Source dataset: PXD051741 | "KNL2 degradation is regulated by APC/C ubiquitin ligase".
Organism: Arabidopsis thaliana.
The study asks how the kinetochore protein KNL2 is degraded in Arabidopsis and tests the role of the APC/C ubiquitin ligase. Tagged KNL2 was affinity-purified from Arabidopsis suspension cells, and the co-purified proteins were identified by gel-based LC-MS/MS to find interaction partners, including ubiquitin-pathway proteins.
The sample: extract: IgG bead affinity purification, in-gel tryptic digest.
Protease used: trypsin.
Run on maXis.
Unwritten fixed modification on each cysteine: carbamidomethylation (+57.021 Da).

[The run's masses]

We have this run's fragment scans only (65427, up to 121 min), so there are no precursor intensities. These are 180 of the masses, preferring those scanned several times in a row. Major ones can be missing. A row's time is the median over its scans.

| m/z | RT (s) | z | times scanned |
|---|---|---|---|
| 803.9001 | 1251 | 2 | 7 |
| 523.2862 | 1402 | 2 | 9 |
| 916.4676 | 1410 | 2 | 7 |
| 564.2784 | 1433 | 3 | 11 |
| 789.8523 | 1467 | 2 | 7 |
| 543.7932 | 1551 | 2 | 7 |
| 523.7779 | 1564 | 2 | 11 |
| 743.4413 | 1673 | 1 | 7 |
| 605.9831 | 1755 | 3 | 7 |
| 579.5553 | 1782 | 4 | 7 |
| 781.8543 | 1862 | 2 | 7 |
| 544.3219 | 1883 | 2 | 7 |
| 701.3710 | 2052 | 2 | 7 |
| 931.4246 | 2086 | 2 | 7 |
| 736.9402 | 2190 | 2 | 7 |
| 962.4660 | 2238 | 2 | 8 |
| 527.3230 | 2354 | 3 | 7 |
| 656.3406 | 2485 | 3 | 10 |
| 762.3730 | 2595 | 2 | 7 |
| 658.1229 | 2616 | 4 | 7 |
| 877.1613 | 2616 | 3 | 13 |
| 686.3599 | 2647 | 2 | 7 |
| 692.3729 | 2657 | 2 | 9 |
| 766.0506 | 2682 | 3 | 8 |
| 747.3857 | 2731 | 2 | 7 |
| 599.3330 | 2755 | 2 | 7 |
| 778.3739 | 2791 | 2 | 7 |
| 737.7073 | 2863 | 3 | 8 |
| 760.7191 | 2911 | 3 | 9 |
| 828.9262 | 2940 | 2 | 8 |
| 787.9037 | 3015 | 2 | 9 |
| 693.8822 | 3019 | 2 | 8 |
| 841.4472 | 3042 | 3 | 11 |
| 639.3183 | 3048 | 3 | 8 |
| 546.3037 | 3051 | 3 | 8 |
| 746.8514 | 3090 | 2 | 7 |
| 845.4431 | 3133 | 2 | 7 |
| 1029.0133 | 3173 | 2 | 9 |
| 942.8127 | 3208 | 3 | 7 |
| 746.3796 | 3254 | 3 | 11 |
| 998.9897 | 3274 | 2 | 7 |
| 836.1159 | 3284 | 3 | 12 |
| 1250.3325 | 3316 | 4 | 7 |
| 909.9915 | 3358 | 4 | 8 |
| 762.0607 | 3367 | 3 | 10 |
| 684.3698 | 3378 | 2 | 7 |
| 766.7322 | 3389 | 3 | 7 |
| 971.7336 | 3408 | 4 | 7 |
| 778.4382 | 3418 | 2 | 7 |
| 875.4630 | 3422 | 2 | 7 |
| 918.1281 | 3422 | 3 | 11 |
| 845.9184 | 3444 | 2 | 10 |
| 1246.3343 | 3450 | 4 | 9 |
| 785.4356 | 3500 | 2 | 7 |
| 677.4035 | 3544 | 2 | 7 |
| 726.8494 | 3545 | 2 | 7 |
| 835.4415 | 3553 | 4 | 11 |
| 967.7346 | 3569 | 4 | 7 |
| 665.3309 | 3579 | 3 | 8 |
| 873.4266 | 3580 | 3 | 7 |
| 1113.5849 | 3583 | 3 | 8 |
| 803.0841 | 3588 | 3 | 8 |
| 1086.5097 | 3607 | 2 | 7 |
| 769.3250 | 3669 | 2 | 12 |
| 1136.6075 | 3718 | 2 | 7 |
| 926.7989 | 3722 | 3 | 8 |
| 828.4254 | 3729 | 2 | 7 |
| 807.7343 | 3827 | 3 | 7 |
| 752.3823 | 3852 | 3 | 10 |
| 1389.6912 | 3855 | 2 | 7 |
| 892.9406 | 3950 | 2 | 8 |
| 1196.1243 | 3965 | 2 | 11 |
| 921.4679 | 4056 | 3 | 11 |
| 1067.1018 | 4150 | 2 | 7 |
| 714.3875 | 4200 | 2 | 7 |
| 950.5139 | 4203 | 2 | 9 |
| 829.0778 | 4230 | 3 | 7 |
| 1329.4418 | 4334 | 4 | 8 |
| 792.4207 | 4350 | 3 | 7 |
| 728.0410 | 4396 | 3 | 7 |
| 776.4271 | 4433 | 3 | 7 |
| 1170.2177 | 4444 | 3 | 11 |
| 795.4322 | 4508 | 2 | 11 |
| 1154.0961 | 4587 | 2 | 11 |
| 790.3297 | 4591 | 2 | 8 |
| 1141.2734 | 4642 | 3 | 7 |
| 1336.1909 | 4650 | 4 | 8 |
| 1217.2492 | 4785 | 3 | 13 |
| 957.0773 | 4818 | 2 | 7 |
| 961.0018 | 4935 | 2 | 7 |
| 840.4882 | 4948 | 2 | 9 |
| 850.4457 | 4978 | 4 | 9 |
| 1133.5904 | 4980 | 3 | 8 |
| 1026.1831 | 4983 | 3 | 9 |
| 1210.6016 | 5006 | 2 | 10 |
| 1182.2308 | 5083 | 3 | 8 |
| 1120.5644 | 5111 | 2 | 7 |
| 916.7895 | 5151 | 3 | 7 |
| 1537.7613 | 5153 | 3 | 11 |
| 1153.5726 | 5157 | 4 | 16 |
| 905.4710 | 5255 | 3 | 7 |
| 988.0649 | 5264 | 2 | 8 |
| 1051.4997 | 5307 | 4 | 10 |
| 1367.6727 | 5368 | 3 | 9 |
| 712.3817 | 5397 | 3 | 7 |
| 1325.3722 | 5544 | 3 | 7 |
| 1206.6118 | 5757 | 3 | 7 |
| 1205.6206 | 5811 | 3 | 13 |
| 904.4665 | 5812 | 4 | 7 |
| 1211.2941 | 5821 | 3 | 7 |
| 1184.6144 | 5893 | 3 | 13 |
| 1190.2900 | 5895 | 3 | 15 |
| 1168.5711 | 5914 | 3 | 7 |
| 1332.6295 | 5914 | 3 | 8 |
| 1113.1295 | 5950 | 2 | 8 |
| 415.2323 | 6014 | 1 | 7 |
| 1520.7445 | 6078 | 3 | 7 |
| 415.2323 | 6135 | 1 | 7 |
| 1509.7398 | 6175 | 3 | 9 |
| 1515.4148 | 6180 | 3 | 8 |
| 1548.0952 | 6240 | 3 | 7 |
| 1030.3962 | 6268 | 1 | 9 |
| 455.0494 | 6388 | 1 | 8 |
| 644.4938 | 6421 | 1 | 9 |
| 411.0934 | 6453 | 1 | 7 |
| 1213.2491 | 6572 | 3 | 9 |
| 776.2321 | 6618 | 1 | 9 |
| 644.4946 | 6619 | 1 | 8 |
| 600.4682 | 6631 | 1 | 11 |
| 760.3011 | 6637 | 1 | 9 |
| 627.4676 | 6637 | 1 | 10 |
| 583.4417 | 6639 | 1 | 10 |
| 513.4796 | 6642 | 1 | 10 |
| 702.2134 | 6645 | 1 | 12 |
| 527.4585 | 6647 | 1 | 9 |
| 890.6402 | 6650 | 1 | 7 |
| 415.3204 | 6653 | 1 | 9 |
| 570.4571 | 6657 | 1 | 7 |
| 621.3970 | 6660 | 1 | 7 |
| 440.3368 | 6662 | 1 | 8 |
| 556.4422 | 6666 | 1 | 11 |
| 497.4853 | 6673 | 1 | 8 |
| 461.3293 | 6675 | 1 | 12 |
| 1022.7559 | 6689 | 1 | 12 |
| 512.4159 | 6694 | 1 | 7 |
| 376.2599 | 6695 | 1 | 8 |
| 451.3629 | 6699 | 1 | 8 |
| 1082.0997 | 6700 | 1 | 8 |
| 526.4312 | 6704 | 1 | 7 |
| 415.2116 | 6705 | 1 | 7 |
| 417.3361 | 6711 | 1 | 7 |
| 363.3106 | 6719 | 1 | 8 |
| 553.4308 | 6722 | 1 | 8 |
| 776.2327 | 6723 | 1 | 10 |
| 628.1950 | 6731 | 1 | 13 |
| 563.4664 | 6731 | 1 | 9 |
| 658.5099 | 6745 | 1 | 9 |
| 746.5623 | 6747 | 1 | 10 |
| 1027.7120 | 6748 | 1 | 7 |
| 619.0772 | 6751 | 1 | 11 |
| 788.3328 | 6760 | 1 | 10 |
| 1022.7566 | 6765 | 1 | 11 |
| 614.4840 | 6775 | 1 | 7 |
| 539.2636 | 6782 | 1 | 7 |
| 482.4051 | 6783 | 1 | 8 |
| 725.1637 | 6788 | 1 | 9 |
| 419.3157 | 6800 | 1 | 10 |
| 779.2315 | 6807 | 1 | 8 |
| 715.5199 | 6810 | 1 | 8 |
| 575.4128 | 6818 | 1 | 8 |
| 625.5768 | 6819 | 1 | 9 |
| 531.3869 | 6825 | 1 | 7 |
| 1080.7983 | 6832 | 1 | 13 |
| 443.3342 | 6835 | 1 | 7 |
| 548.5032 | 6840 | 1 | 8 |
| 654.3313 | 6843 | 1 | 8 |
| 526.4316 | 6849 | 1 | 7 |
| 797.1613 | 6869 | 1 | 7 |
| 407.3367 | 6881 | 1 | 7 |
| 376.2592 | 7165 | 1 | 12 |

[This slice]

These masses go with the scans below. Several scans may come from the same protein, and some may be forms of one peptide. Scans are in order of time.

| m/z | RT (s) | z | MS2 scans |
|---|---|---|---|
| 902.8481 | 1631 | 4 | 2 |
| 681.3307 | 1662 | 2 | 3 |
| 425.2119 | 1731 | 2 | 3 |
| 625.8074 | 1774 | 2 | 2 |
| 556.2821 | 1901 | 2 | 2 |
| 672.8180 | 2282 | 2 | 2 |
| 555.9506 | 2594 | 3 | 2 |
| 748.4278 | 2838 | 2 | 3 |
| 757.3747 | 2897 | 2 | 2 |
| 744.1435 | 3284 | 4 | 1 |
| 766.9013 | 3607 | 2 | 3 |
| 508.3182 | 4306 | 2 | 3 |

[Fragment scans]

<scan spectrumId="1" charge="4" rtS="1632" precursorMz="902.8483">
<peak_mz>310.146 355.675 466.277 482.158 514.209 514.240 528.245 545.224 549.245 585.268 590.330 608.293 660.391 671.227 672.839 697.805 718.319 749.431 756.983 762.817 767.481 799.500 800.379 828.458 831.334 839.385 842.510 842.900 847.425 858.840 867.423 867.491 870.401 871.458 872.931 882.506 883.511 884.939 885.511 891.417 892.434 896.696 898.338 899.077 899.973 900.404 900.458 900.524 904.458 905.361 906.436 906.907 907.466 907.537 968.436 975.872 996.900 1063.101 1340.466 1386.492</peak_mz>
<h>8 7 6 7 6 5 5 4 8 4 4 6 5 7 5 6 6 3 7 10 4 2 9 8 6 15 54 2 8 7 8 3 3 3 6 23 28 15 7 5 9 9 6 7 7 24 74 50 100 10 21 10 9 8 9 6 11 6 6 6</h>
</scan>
Hits:
1. GDDHGPTDEGDEDFQSHQDNGEEEEEEDYRK, low, 60%
Protein: Guanylate-binding family protein (GBPL3, F4KG14), if the peptide is right
Peak annotations: 839.39 (y6+), 968.44 (y7+), 549.25 (y8++), 756.98 (y18+++), 355.68 (y5++), 482.16 (b5+), 466.28 (y3+), 898.34 (precursor-H2O++++), 1340.47 (b13+), 975.87 (b18-NH3++)

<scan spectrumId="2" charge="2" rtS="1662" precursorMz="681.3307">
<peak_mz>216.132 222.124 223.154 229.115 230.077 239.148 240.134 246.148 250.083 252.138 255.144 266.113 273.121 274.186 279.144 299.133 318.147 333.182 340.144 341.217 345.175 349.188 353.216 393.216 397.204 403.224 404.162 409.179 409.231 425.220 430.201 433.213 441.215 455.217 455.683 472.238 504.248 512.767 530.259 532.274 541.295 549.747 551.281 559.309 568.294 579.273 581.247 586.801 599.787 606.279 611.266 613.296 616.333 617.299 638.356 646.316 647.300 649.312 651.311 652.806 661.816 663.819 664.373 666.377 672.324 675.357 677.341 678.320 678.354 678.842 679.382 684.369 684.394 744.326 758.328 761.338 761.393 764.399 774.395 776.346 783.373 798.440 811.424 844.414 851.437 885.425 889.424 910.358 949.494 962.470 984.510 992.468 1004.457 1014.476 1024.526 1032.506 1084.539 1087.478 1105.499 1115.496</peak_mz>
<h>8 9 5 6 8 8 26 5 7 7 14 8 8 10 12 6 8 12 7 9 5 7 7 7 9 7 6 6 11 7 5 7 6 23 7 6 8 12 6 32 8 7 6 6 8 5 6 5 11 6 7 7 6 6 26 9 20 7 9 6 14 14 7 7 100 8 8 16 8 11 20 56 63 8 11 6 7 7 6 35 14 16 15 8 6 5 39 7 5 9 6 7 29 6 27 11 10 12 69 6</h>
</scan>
Hits:
1. QKTDLEDELDR, high, 99%
Protein: Guanylate-binding family protein (GBPL3, F4KG14)
Peak annotations: 672.32 (precursor-H2O++), 1105.50 (y9+), 889.42 (y7+), 776.35 (y6+), 532.27 (y4+), 1004.46 (y8+), 240.13 (b2-NH3+), 455.22 (b4-H2O+), 647.30 (y5+), 1087.48 (y9-H2O+), 758.33 (y6-H2O+), 239.15 (b2-H2O+), 273.12 (y2-NH3+), 403.22 (y3+), 617.30 (y10++), 345.18 (KTD internal)

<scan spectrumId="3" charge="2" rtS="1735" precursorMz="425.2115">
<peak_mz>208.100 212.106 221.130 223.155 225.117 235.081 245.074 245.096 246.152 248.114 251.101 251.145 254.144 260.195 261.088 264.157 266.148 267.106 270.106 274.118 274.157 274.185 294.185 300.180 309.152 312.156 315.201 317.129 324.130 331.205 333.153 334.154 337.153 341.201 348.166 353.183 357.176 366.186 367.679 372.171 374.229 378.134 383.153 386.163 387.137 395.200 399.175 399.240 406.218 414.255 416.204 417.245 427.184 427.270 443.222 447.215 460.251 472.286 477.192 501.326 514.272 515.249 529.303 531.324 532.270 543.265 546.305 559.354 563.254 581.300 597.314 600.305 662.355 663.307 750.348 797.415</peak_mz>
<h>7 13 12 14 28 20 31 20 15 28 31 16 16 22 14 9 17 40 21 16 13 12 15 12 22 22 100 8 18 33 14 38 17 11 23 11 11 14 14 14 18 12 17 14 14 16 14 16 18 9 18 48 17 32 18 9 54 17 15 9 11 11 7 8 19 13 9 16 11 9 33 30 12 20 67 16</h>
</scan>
Hits: unknown

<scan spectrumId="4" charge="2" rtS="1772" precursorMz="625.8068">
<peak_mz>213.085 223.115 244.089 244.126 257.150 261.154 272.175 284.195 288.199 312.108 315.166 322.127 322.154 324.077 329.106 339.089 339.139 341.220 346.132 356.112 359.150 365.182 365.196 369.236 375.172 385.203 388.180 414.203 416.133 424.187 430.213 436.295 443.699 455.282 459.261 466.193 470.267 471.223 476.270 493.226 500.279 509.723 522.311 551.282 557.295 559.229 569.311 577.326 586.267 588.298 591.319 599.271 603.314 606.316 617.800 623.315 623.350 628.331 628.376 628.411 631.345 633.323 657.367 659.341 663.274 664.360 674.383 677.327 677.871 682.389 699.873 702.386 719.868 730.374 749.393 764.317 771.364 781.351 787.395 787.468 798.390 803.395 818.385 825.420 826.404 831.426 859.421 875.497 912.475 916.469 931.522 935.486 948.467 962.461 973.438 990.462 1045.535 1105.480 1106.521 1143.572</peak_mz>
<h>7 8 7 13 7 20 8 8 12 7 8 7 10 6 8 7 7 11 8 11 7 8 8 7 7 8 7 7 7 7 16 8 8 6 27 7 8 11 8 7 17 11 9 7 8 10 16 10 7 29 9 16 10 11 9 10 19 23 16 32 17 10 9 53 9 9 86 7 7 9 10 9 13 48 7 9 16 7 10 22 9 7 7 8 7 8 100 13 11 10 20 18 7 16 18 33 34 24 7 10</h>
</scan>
Hits: none found

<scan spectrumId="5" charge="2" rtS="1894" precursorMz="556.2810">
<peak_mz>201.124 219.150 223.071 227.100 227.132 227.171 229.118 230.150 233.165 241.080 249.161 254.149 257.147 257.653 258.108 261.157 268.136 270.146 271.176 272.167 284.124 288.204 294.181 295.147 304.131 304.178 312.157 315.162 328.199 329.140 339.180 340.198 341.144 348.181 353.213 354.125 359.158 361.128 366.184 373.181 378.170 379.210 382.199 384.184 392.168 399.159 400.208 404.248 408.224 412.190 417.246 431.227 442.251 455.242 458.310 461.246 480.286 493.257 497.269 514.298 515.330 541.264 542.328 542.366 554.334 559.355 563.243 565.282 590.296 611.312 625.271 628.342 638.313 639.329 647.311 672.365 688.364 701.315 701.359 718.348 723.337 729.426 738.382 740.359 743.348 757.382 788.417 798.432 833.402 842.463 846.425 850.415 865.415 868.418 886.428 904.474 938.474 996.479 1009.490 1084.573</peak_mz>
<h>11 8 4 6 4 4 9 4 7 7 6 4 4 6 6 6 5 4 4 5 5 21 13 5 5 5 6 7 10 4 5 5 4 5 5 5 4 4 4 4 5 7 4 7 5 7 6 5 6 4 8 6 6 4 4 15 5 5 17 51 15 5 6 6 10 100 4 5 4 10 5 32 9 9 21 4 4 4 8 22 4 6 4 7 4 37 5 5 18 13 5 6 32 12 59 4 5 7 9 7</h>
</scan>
Hits:
1. VFFAGEATNR, fairly high, 90%
Protein: Lysine-specific histone demethylase 1 homolog 1 (LDL1, Q8VXV7)
Peak annotations: 865.42 (y8+), 718.35 (y7+), 647.31 (y6+), 461.25 (y4+), 219.15 (a2+), 590.30 (y5+), 701.32 (y7-NH3+), 373.18 (y3-NH3+)

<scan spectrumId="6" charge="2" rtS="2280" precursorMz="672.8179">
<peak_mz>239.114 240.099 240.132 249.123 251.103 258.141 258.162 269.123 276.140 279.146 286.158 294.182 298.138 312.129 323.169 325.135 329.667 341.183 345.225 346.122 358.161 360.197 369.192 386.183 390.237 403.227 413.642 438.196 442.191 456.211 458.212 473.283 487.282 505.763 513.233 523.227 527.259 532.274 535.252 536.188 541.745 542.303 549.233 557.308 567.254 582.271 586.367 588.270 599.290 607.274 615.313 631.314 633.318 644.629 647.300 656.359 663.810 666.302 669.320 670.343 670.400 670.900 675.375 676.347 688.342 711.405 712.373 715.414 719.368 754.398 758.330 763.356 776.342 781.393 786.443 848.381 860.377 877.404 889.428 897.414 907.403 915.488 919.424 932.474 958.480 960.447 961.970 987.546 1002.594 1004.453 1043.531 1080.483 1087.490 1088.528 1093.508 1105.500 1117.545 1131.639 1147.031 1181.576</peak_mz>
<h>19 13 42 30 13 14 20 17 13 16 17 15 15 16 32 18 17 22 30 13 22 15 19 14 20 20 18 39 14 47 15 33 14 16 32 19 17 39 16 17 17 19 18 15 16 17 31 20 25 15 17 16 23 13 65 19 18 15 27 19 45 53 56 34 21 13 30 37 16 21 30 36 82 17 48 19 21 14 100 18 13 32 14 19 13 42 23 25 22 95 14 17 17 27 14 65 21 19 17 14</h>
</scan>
Compared with scan 2, the neutral mass is about 17.03 Da lighter. The peaks in common include scan 2's y3+, y4+, y5+, y6+, y7+, y8+ and y9+.
Hits:
1. (-17.03)-QKTDLEDELDR, high, 99%
Protein: Guanylate-binding family protein (GBPL3, F4KG14)
Peak annotations: 889.43 (y7+), 1004.45 (y8+), 776.34 (y6+), 647.30 (y5+), 1105.50 (y9+), 456.21 (b4+), 240.13 (b2+), 438.20 (b4-H2O+), 532.27 (y4+), 323.17 (b3-H2O+), 758.33 (y6-H2O+), 341.18 (b3+), 358.16 (DLE internal), 403.23 (y3+), 663.81 (precursor-H2O++), 1087.49 (y9-H2O+)

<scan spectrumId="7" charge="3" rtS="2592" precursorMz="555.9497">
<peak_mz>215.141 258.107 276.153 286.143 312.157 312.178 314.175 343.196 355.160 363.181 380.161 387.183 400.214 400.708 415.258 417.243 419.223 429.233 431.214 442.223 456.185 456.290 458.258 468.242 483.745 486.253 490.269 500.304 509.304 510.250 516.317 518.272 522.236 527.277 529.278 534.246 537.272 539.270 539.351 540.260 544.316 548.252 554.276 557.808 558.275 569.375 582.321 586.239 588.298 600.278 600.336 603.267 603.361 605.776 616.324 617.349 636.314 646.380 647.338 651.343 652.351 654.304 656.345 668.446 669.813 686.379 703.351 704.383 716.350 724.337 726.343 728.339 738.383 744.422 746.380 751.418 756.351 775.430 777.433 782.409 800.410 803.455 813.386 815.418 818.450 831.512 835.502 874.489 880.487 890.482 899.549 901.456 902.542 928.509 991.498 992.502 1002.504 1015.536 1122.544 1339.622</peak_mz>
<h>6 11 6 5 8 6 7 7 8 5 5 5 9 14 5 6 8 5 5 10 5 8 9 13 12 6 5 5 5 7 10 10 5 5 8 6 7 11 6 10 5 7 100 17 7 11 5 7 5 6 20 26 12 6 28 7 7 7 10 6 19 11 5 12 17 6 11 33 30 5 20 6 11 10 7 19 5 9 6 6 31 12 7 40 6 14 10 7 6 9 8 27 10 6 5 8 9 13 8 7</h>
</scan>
Hits:
1. LTLSEMTDKLDSANK, fairly high, 90%
Protein: Guanylate-binding family protein (GBPL3, F4KG14)
Peak annotations: 726.34 (y13++), 669.81 (y12++), 703.35 (b13++), 647.34 (y6+), 775.43 (y7+), 419.22 (y4+), 1122.54 (y10+), 510.25 (b9++), 558.28 (b10-NH3++), 534.25 (y5+), 215.14 (b2+), 991.50 (y9+), 415.26 (b4+)

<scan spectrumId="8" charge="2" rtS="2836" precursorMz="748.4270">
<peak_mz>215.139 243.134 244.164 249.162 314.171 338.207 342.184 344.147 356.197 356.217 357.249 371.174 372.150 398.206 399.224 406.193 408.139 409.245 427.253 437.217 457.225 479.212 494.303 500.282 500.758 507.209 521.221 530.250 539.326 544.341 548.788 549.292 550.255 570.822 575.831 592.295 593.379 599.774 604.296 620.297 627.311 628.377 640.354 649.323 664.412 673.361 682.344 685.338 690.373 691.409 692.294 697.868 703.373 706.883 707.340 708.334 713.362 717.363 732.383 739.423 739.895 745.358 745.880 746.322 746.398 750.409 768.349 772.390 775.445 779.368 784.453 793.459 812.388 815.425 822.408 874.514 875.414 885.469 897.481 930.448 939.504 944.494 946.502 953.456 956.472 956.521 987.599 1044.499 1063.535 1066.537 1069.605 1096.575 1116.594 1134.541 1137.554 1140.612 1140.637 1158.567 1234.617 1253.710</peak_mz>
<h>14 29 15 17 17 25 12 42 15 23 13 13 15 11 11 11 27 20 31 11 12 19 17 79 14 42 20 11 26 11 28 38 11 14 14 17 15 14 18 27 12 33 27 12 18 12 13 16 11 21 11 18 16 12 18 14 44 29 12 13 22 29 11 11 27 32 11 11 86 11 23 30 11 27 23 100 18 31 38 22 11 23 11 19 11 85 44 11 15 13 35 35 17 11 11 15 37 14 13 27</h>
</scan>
Hits:
1. EILALYEAHVLPK, high, 98%
Protein: Guanylate-binding family protein (GBPL3, F4KG14)
Peak annotations: 775.45 (y7-H2O+), 956.52 (y8+), 1140.64 (y10+), 1069.61 (y9+), 885.47 (b8-H2O+), 427.25 (b4+), 793.46 (y7+), 243.13 (b2+), 1253.71 (y11+), 338.21 (b3-H2O+), 356.22 (b3+), 409.25 (b4-H2O+), 664.41 (y6+), 244.16 (y2+), 593.38 (y5+), 215.14 (a2+), 570.82 (y10++), 739.42 (precursor-H2O++), 357.25 (y3+), 939.50 (y8-NH3+)

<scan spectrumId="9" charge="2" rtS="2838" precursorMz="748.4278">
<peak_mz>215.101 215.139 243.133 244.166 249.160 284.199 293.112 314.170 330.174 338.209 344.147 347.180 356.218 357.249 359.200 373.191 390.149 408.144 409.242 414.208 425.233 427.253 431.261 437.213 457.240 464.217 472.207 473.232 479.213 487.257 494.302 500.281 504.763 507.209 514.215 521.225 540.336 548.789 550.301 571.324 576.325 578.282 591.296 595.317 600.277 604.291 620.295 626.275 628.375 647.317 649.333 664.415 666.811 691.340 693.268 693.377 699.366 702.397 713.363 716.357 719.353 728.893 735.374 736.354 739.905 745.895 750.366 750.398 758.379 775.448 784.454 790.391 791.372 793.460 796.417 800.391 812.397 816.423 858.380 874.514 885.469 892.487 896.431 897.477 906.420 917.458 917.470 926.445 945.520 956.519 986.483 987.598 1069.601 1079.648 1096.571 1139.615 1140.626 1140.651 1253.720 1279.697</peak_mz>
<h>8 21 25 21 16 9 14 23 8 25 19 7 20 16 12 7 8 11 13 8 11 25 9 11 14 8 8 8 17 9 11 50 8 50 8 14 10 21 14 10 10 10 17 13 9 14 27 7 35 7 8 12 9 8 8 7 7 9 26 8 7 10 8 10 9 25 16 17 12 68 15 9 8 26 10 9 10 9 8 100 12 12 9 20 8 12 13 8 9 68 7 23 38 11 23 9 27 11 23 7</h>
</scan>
Same precursor as scan 8 and at about the same time. Recurring here: scan 8's y2+, y3+, y6+, y7+, y8+, y9+, y10+ and y11+.
Hits:
1. EILALYEAHVLPK, high, 99%
Protein: Guanylate-binding family protein (GBPL3, F4KG14)
Peak annotations: 956.52 (y8+), 775.45 (y7-H2O+), 1069.60 (y9+), 793.46 (y7+), 427.25 (b4+), 243.13 (b2+), 338.21 (b3-H2O+), 1253.72 (y11+), 215.14 (a2+), 244.17 (y2+), 356.22 (b3+), 357.25 (y3+), 409.24 (b4-H2O+), 664.42 (y6+), 885.47 (b8-H2O+), 1140.65 (y10+), 437.21 (EAHV internal), 540.34 (b5+), 739.91 (precursor-NH3++), 1139.62 (b10+)

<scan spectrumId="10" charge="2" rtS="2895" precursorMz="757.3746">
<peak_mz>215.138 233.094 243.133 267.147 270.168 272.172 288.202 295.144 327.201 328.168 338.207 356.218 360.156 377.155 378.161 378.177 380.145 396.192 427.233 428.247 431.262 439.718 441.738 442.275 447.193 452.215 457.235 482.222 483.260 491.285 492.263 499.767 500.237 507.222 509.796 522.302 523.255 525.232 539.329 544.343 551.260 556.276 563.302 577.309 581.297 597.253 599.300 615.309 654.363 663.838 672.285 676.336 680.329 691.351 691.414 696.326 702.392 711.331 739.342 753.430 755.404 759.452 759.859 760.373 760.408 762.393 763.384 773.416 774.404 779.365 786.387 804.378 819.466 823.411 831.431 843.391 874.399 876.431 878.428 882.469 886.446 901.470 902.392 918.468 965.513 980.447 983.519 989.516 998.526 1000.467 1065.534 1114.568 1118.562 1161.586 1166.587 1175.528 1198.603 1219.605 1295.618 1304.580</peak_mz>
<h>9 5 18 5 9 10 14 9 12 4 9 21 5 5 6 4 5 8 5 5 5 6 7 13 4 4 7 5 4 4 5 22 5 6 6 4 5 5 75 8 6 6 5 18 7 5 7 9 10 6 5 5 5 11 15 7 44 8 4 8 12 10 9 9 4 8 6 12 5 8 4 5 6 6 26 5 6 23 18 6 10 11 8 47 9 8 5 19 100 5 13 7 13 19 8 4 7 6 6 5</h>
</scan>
Hits:
1. FFTEINANPAFSR, fairly high, 90%
Protein: Lysine-specific histone demethylase 1 homolog 1 (LDL1, Q8VXV7)
Peak annotations: 876.43 (y8+), 989.52 (y9+), 577.31 (y5+), 1118.56 (y10+), 691.35 (y6+), 295.14 (b2+), 762.39 (y7+), 396.19 (b3+), 507.22 (b4-H2O+), 1219.61 (y11+), 525.23 (b4+), 267.15 (a2+), 378.18 (b3-H2O+)

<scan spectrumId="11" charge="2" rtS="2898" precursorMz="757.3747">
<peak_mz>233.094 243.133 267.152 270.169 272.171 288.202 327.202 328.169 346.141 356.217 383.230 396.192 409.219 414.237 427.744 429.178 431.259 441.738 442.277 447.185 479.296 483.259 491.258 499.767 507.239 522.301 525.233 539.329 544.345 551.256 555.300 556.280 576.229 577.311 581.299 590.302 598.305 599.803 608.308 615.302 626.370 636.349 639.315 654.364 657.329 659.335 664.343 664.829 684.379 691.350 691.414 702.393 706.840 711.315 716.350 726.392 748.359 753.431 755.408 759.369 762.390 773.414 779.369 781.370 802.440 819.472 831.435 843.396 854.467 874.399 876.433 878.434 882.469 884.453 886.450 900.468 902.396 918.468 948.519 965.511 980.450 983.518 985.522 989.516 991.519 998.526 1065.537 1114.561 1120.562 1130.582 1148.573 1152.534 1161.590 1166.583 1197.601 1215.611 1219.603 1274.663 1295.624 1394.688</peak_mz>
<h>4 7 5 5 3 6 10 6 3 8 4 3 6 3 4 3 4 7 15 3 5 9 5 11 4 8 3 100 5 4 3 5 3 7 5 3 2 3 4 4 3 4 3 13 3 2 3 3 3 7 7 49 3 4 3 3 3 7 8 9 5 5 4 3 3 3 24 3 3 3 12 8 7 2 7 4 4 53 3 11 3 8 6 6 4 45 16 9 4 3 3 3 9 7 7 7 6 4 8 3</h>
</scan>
Same precursor as scan 10 and at about the same time. Recurring here: scan 10's b3+, b4+, y5+, y6+, y7+, y8+, y9+ and y11+.
Hits:
1. FFTEINANPAFSR, fairly high, 90%
Protein: Lysine-specific histone demethylase 1 homolog 1 (LDL1, Q8VXV7)
Peak annotations: 876.43 (y8+), 691.35 (y6+), 577.31 (y5+), 989.52 (y9+), 1219.60 (y11+), 409.22 (y3+), 267.15 (a2+), 762.39 (y7+), 525.23 (b4+), 396.19 (b3+)

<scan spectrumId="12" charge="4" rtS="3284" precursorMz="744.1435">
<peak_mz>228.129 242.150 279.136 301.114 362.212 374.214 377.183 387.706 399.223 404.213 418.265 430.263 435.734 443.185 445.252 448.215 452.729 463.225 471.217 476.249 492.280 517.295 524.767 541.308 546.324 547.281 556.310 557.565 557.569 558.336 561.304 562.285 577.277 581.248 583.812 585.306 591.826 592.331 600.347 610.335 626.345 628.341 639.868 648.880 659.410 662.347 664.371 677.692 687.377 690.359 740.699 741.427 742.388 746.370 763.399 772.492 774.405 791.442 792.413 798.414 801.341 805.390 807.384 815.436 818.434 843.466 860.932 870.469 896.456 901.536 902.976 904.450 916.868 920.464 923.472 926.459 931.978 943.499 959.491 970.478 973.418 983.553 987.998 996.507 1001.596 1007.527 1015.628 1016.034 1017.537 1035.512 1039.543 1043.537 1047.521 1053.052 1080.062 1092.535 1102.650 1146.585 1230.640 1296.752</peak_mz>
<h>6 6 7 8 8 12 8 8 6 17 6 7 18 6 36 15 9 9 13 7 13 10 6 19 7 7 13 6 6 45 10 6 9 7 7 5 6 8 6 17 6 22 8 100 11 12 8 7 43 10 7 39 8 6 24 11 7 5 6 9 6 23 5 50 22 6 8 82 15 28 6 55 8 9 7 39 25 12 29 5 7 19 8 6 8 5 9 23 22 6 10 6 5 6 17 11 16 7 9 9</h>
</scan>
Hits:
1. RAEALSLELQAAQAHVDNLQQELAQAR, high, 99%
Protein: Guanylate-binding family protein (GBPL3, F4KG14)
Peak annotations: 870.47 (b8+), 815.44 (y7+), 558.34 (y5+), 687.38 (y6+), 741.43 (b7+), 926.46 (y8-NH3+), 445.25 (y4+), 959.49 (b18++), 931.98 (y17++), 1016.03 (b19++), 628.34 (b6+), 983.55 (b9+), 541.31 (b5+), 435.73 (b8++), 1080.06 (b20++), 610.34 (b6-H2O+), 896.46 (y16++), 492.28 (b9++), 556.31 (b10++), 374.21 (y3+), 943.50 (y8+), 1039.54 (y9-NH3+), 798.41 (y7-NH3+), 592.33 (b11++ isotope), 362.21 (b7-H2O++), 860.93 (y15++), 923.47 (y17-NH3++), 677.69 (b19+++), 591.83 (b11++), 600.35 (a6+), 1043.54 (y19-H2O++), 242.15 (LQ internal), 1007.53 (b19-NH3++)
Probable co-eluting peptide: TSPNALELLQLSAK (2+, m/z 742.92): 418.27 (y4+), 471.22 (b5+), 546.32 (y5+), 659.41 (y6+), 772.49 (y7+), 901.54 (y8+), 1296.75 (y12+)

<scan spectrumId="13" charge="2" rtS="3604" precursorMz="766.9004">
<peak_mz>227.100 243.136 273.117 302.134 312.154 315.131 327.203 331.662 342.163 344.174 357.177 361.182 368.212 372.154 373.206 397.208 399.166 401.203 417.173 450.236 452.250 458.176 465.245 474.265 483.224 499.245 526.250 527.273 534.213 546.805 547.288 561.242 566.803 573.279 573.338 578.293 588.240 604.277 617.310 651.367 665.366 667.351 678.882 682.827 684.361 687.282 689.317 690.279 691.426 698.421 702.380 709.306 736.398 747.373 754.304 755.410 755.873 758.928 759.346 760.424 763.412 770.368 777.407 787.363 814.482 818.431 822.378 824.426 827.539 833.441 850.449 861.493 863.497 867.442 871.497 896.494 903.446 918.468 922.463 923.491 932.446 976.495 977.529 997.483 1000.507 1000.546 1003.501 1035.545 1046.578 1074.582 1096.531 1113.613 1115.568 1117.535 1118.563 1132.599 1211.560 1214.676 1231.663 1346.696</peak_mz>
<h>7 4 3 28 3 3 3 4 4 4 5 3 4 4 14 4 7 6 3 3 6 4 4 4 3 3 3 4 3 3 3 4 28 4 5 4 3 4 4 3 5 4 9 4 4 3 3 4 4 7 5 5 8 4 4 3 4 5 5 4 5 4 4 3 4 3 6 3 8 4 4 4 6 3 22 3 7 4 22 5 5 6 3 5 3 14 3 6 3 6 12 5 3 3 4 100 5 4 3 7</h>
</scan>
Hits:
1. SVDVPLGEALETFR, high, 99%
Protein: Lysine-specific histone demethylase 1 homolog 1 (LDL1, Q8VXV7)
Peak annotations: 1132.60 (y10+), 302.13 (b3+), 566.80 (y10++), 922.46 (y8+), 373.21 (a4+), 736.40 (y6+), 1346.70 (y12+), 401.20 (b4+), 1035.55 (y9+), 665.37 (y5+), 397.21 (PLGE internal), 312.15 (DVP internal), 1115.57 (y10-NH3+), 1231.66 (y11+)
Probable co-eluting peptide: EWTLEGGALVLADR (2+, m/z 765.40): 361.18 (y3+), 417.17 (b3+), 474.27 (y4+), 573.34 (y5+), 814.48 (y8+), 871.50 (y9+), 1000.55 (y10+), 1214.68 (y12+)

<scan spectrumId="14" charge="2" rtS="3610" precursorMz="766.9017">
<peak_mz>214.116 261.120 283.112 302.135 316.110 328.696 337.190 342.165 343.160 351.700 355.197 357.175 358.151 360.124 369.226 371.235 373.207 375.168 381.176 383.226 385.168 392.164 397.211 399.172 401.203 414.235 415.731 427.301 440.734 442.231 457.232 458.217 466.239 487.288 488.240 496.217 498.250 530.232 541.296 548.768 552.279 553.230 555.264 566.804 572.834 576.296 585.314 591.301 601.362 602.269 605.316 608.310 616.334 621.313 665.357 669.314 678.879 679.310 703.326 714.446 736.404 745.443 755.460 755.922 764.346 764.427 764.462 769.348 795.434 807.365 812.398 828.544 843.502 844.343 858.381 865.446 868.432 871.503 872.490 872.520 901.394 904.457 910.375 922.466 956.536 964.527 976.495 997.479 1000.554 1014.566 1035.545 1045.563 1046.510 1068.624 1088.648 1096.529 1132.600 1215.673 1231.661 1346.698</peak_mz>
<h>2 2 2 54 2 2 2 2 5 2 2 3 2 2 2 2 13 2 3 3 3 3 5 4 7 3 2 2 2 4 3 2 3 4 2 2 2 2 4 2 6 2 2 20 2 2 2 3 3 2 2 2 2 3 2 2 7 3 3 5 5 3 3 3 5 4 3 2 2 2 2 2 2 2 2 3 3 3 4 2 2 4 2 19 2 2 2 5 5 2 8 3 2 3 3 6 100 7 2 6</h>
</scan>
The same precursor as scan 13 and at about the same time. Shared peaks include that scan's y5+, y6+, y8+, y9+, y10+, y10++, y11+ and y12+.
Hits:
1. SVDVPLGEALETFR, high, 99%
Protein: Lysine-specific histone demethylase 1 homolog 1 (LDL1, Q8VXV7)
Peak annotations: 1132.60 (y10+), 302.14 (b3+), 566.80 (y10++), 922.47 (y8+), 373.21 (a4+), 1035.55 (y9+), 401.20 (b4+), 1346.70 (y12+), 552.28 (y4+), 397.21 (PLGE internal), 736.40 (y6+), 904.46 (y8-H2O+), 868.43 (b9+), 865.45 (y7+), 616.33 (y11++), 1231.66 (y11+), 498.25 (b5+), 665.36 (y5+)

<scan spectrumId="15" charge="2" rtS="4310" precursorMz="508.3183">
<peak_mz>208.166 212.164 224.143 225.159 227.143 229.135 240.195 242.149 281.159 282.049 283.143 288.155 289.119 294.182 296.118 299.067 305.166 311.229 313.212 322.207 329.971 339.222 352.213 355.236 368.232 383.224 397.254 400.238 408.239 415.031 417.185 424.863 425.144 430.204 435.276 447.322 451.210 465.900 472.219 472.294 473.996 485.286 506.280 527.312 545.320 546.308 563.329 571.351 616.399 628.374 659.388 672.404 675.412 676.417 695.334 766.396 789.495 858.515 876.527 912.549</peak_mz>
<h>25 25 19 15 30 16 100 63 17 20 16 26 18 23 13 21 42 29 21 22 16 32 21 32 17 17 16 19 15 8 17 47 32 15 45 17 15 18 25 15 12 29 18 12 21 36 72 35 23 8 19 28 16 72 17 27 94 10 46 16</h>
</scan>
Hits:
1. (+42.01)-AIIFALVAR, fairly high, 85%
Protein: Vesicle-associated membrane protein 713 (VAMP713, Q9LFP1)
Peak annotations: 789.50 (y7+), 676.42 (y6+), 227.14 (b2+), 322.21 (b3-H2O+), 659.39 (y6-NH3+)

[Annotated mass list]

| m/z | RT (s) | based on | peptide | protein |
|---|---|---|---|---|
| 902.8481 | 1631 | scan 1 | GDDHGPTDEGDEDFQSHQDNGEEEEEEDYRK (uncertain) | GBPL3, if the peptide is right |
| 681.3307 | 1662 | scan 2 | QKTDLEDELDR | GBPL3 |
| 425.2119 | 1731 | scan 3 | not assigned | - |
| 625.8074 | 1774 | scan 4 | not assigned | - |
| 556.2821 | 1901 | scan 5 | VFFAGEATNR | LDL1 |
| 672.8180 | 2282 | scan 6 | (-17.03)-QKTDLEDELDR | GBPL3 |
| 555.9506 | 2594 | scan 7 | LTLSEMTDKLDSANK | GBPL3 |
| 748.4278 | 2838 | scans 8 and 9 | EILALYEAHVLPK | GBPL3 |
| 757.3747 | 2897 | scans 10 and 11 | FFTEINANPAFSR | LDL1 |
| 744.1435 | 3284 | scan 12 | RAEALSLELQAAQAHVDNLQQELAQAR | GBPL3 |
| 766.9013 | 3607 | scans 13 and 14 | SVDVPLGEALETFR | LDL1 |
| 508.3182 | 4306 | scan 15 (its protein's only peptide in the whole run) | (+42.01)-AIIFALVAR | VAMP713 (rests on one peptide) |

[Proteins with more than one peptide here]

- Scans 2, 6, 7, 8, 9 and 12: 4 peptides of Guanylate-binding family protein (GBPL3, F4KG14). These scans cover residues 740-754, 846-856, 917-943 and 1052-1064 of its 1082 residues. Scan 1 may belong here too.
- Scans 5, 10, 11, 13 and 14: 3 peptides of Lysine-specific histone demethylase 1 homolog 1 (LDL1, Q8VXV7). These scans cover residues 135-147, 394-407 and 674-683 of its 844 residues.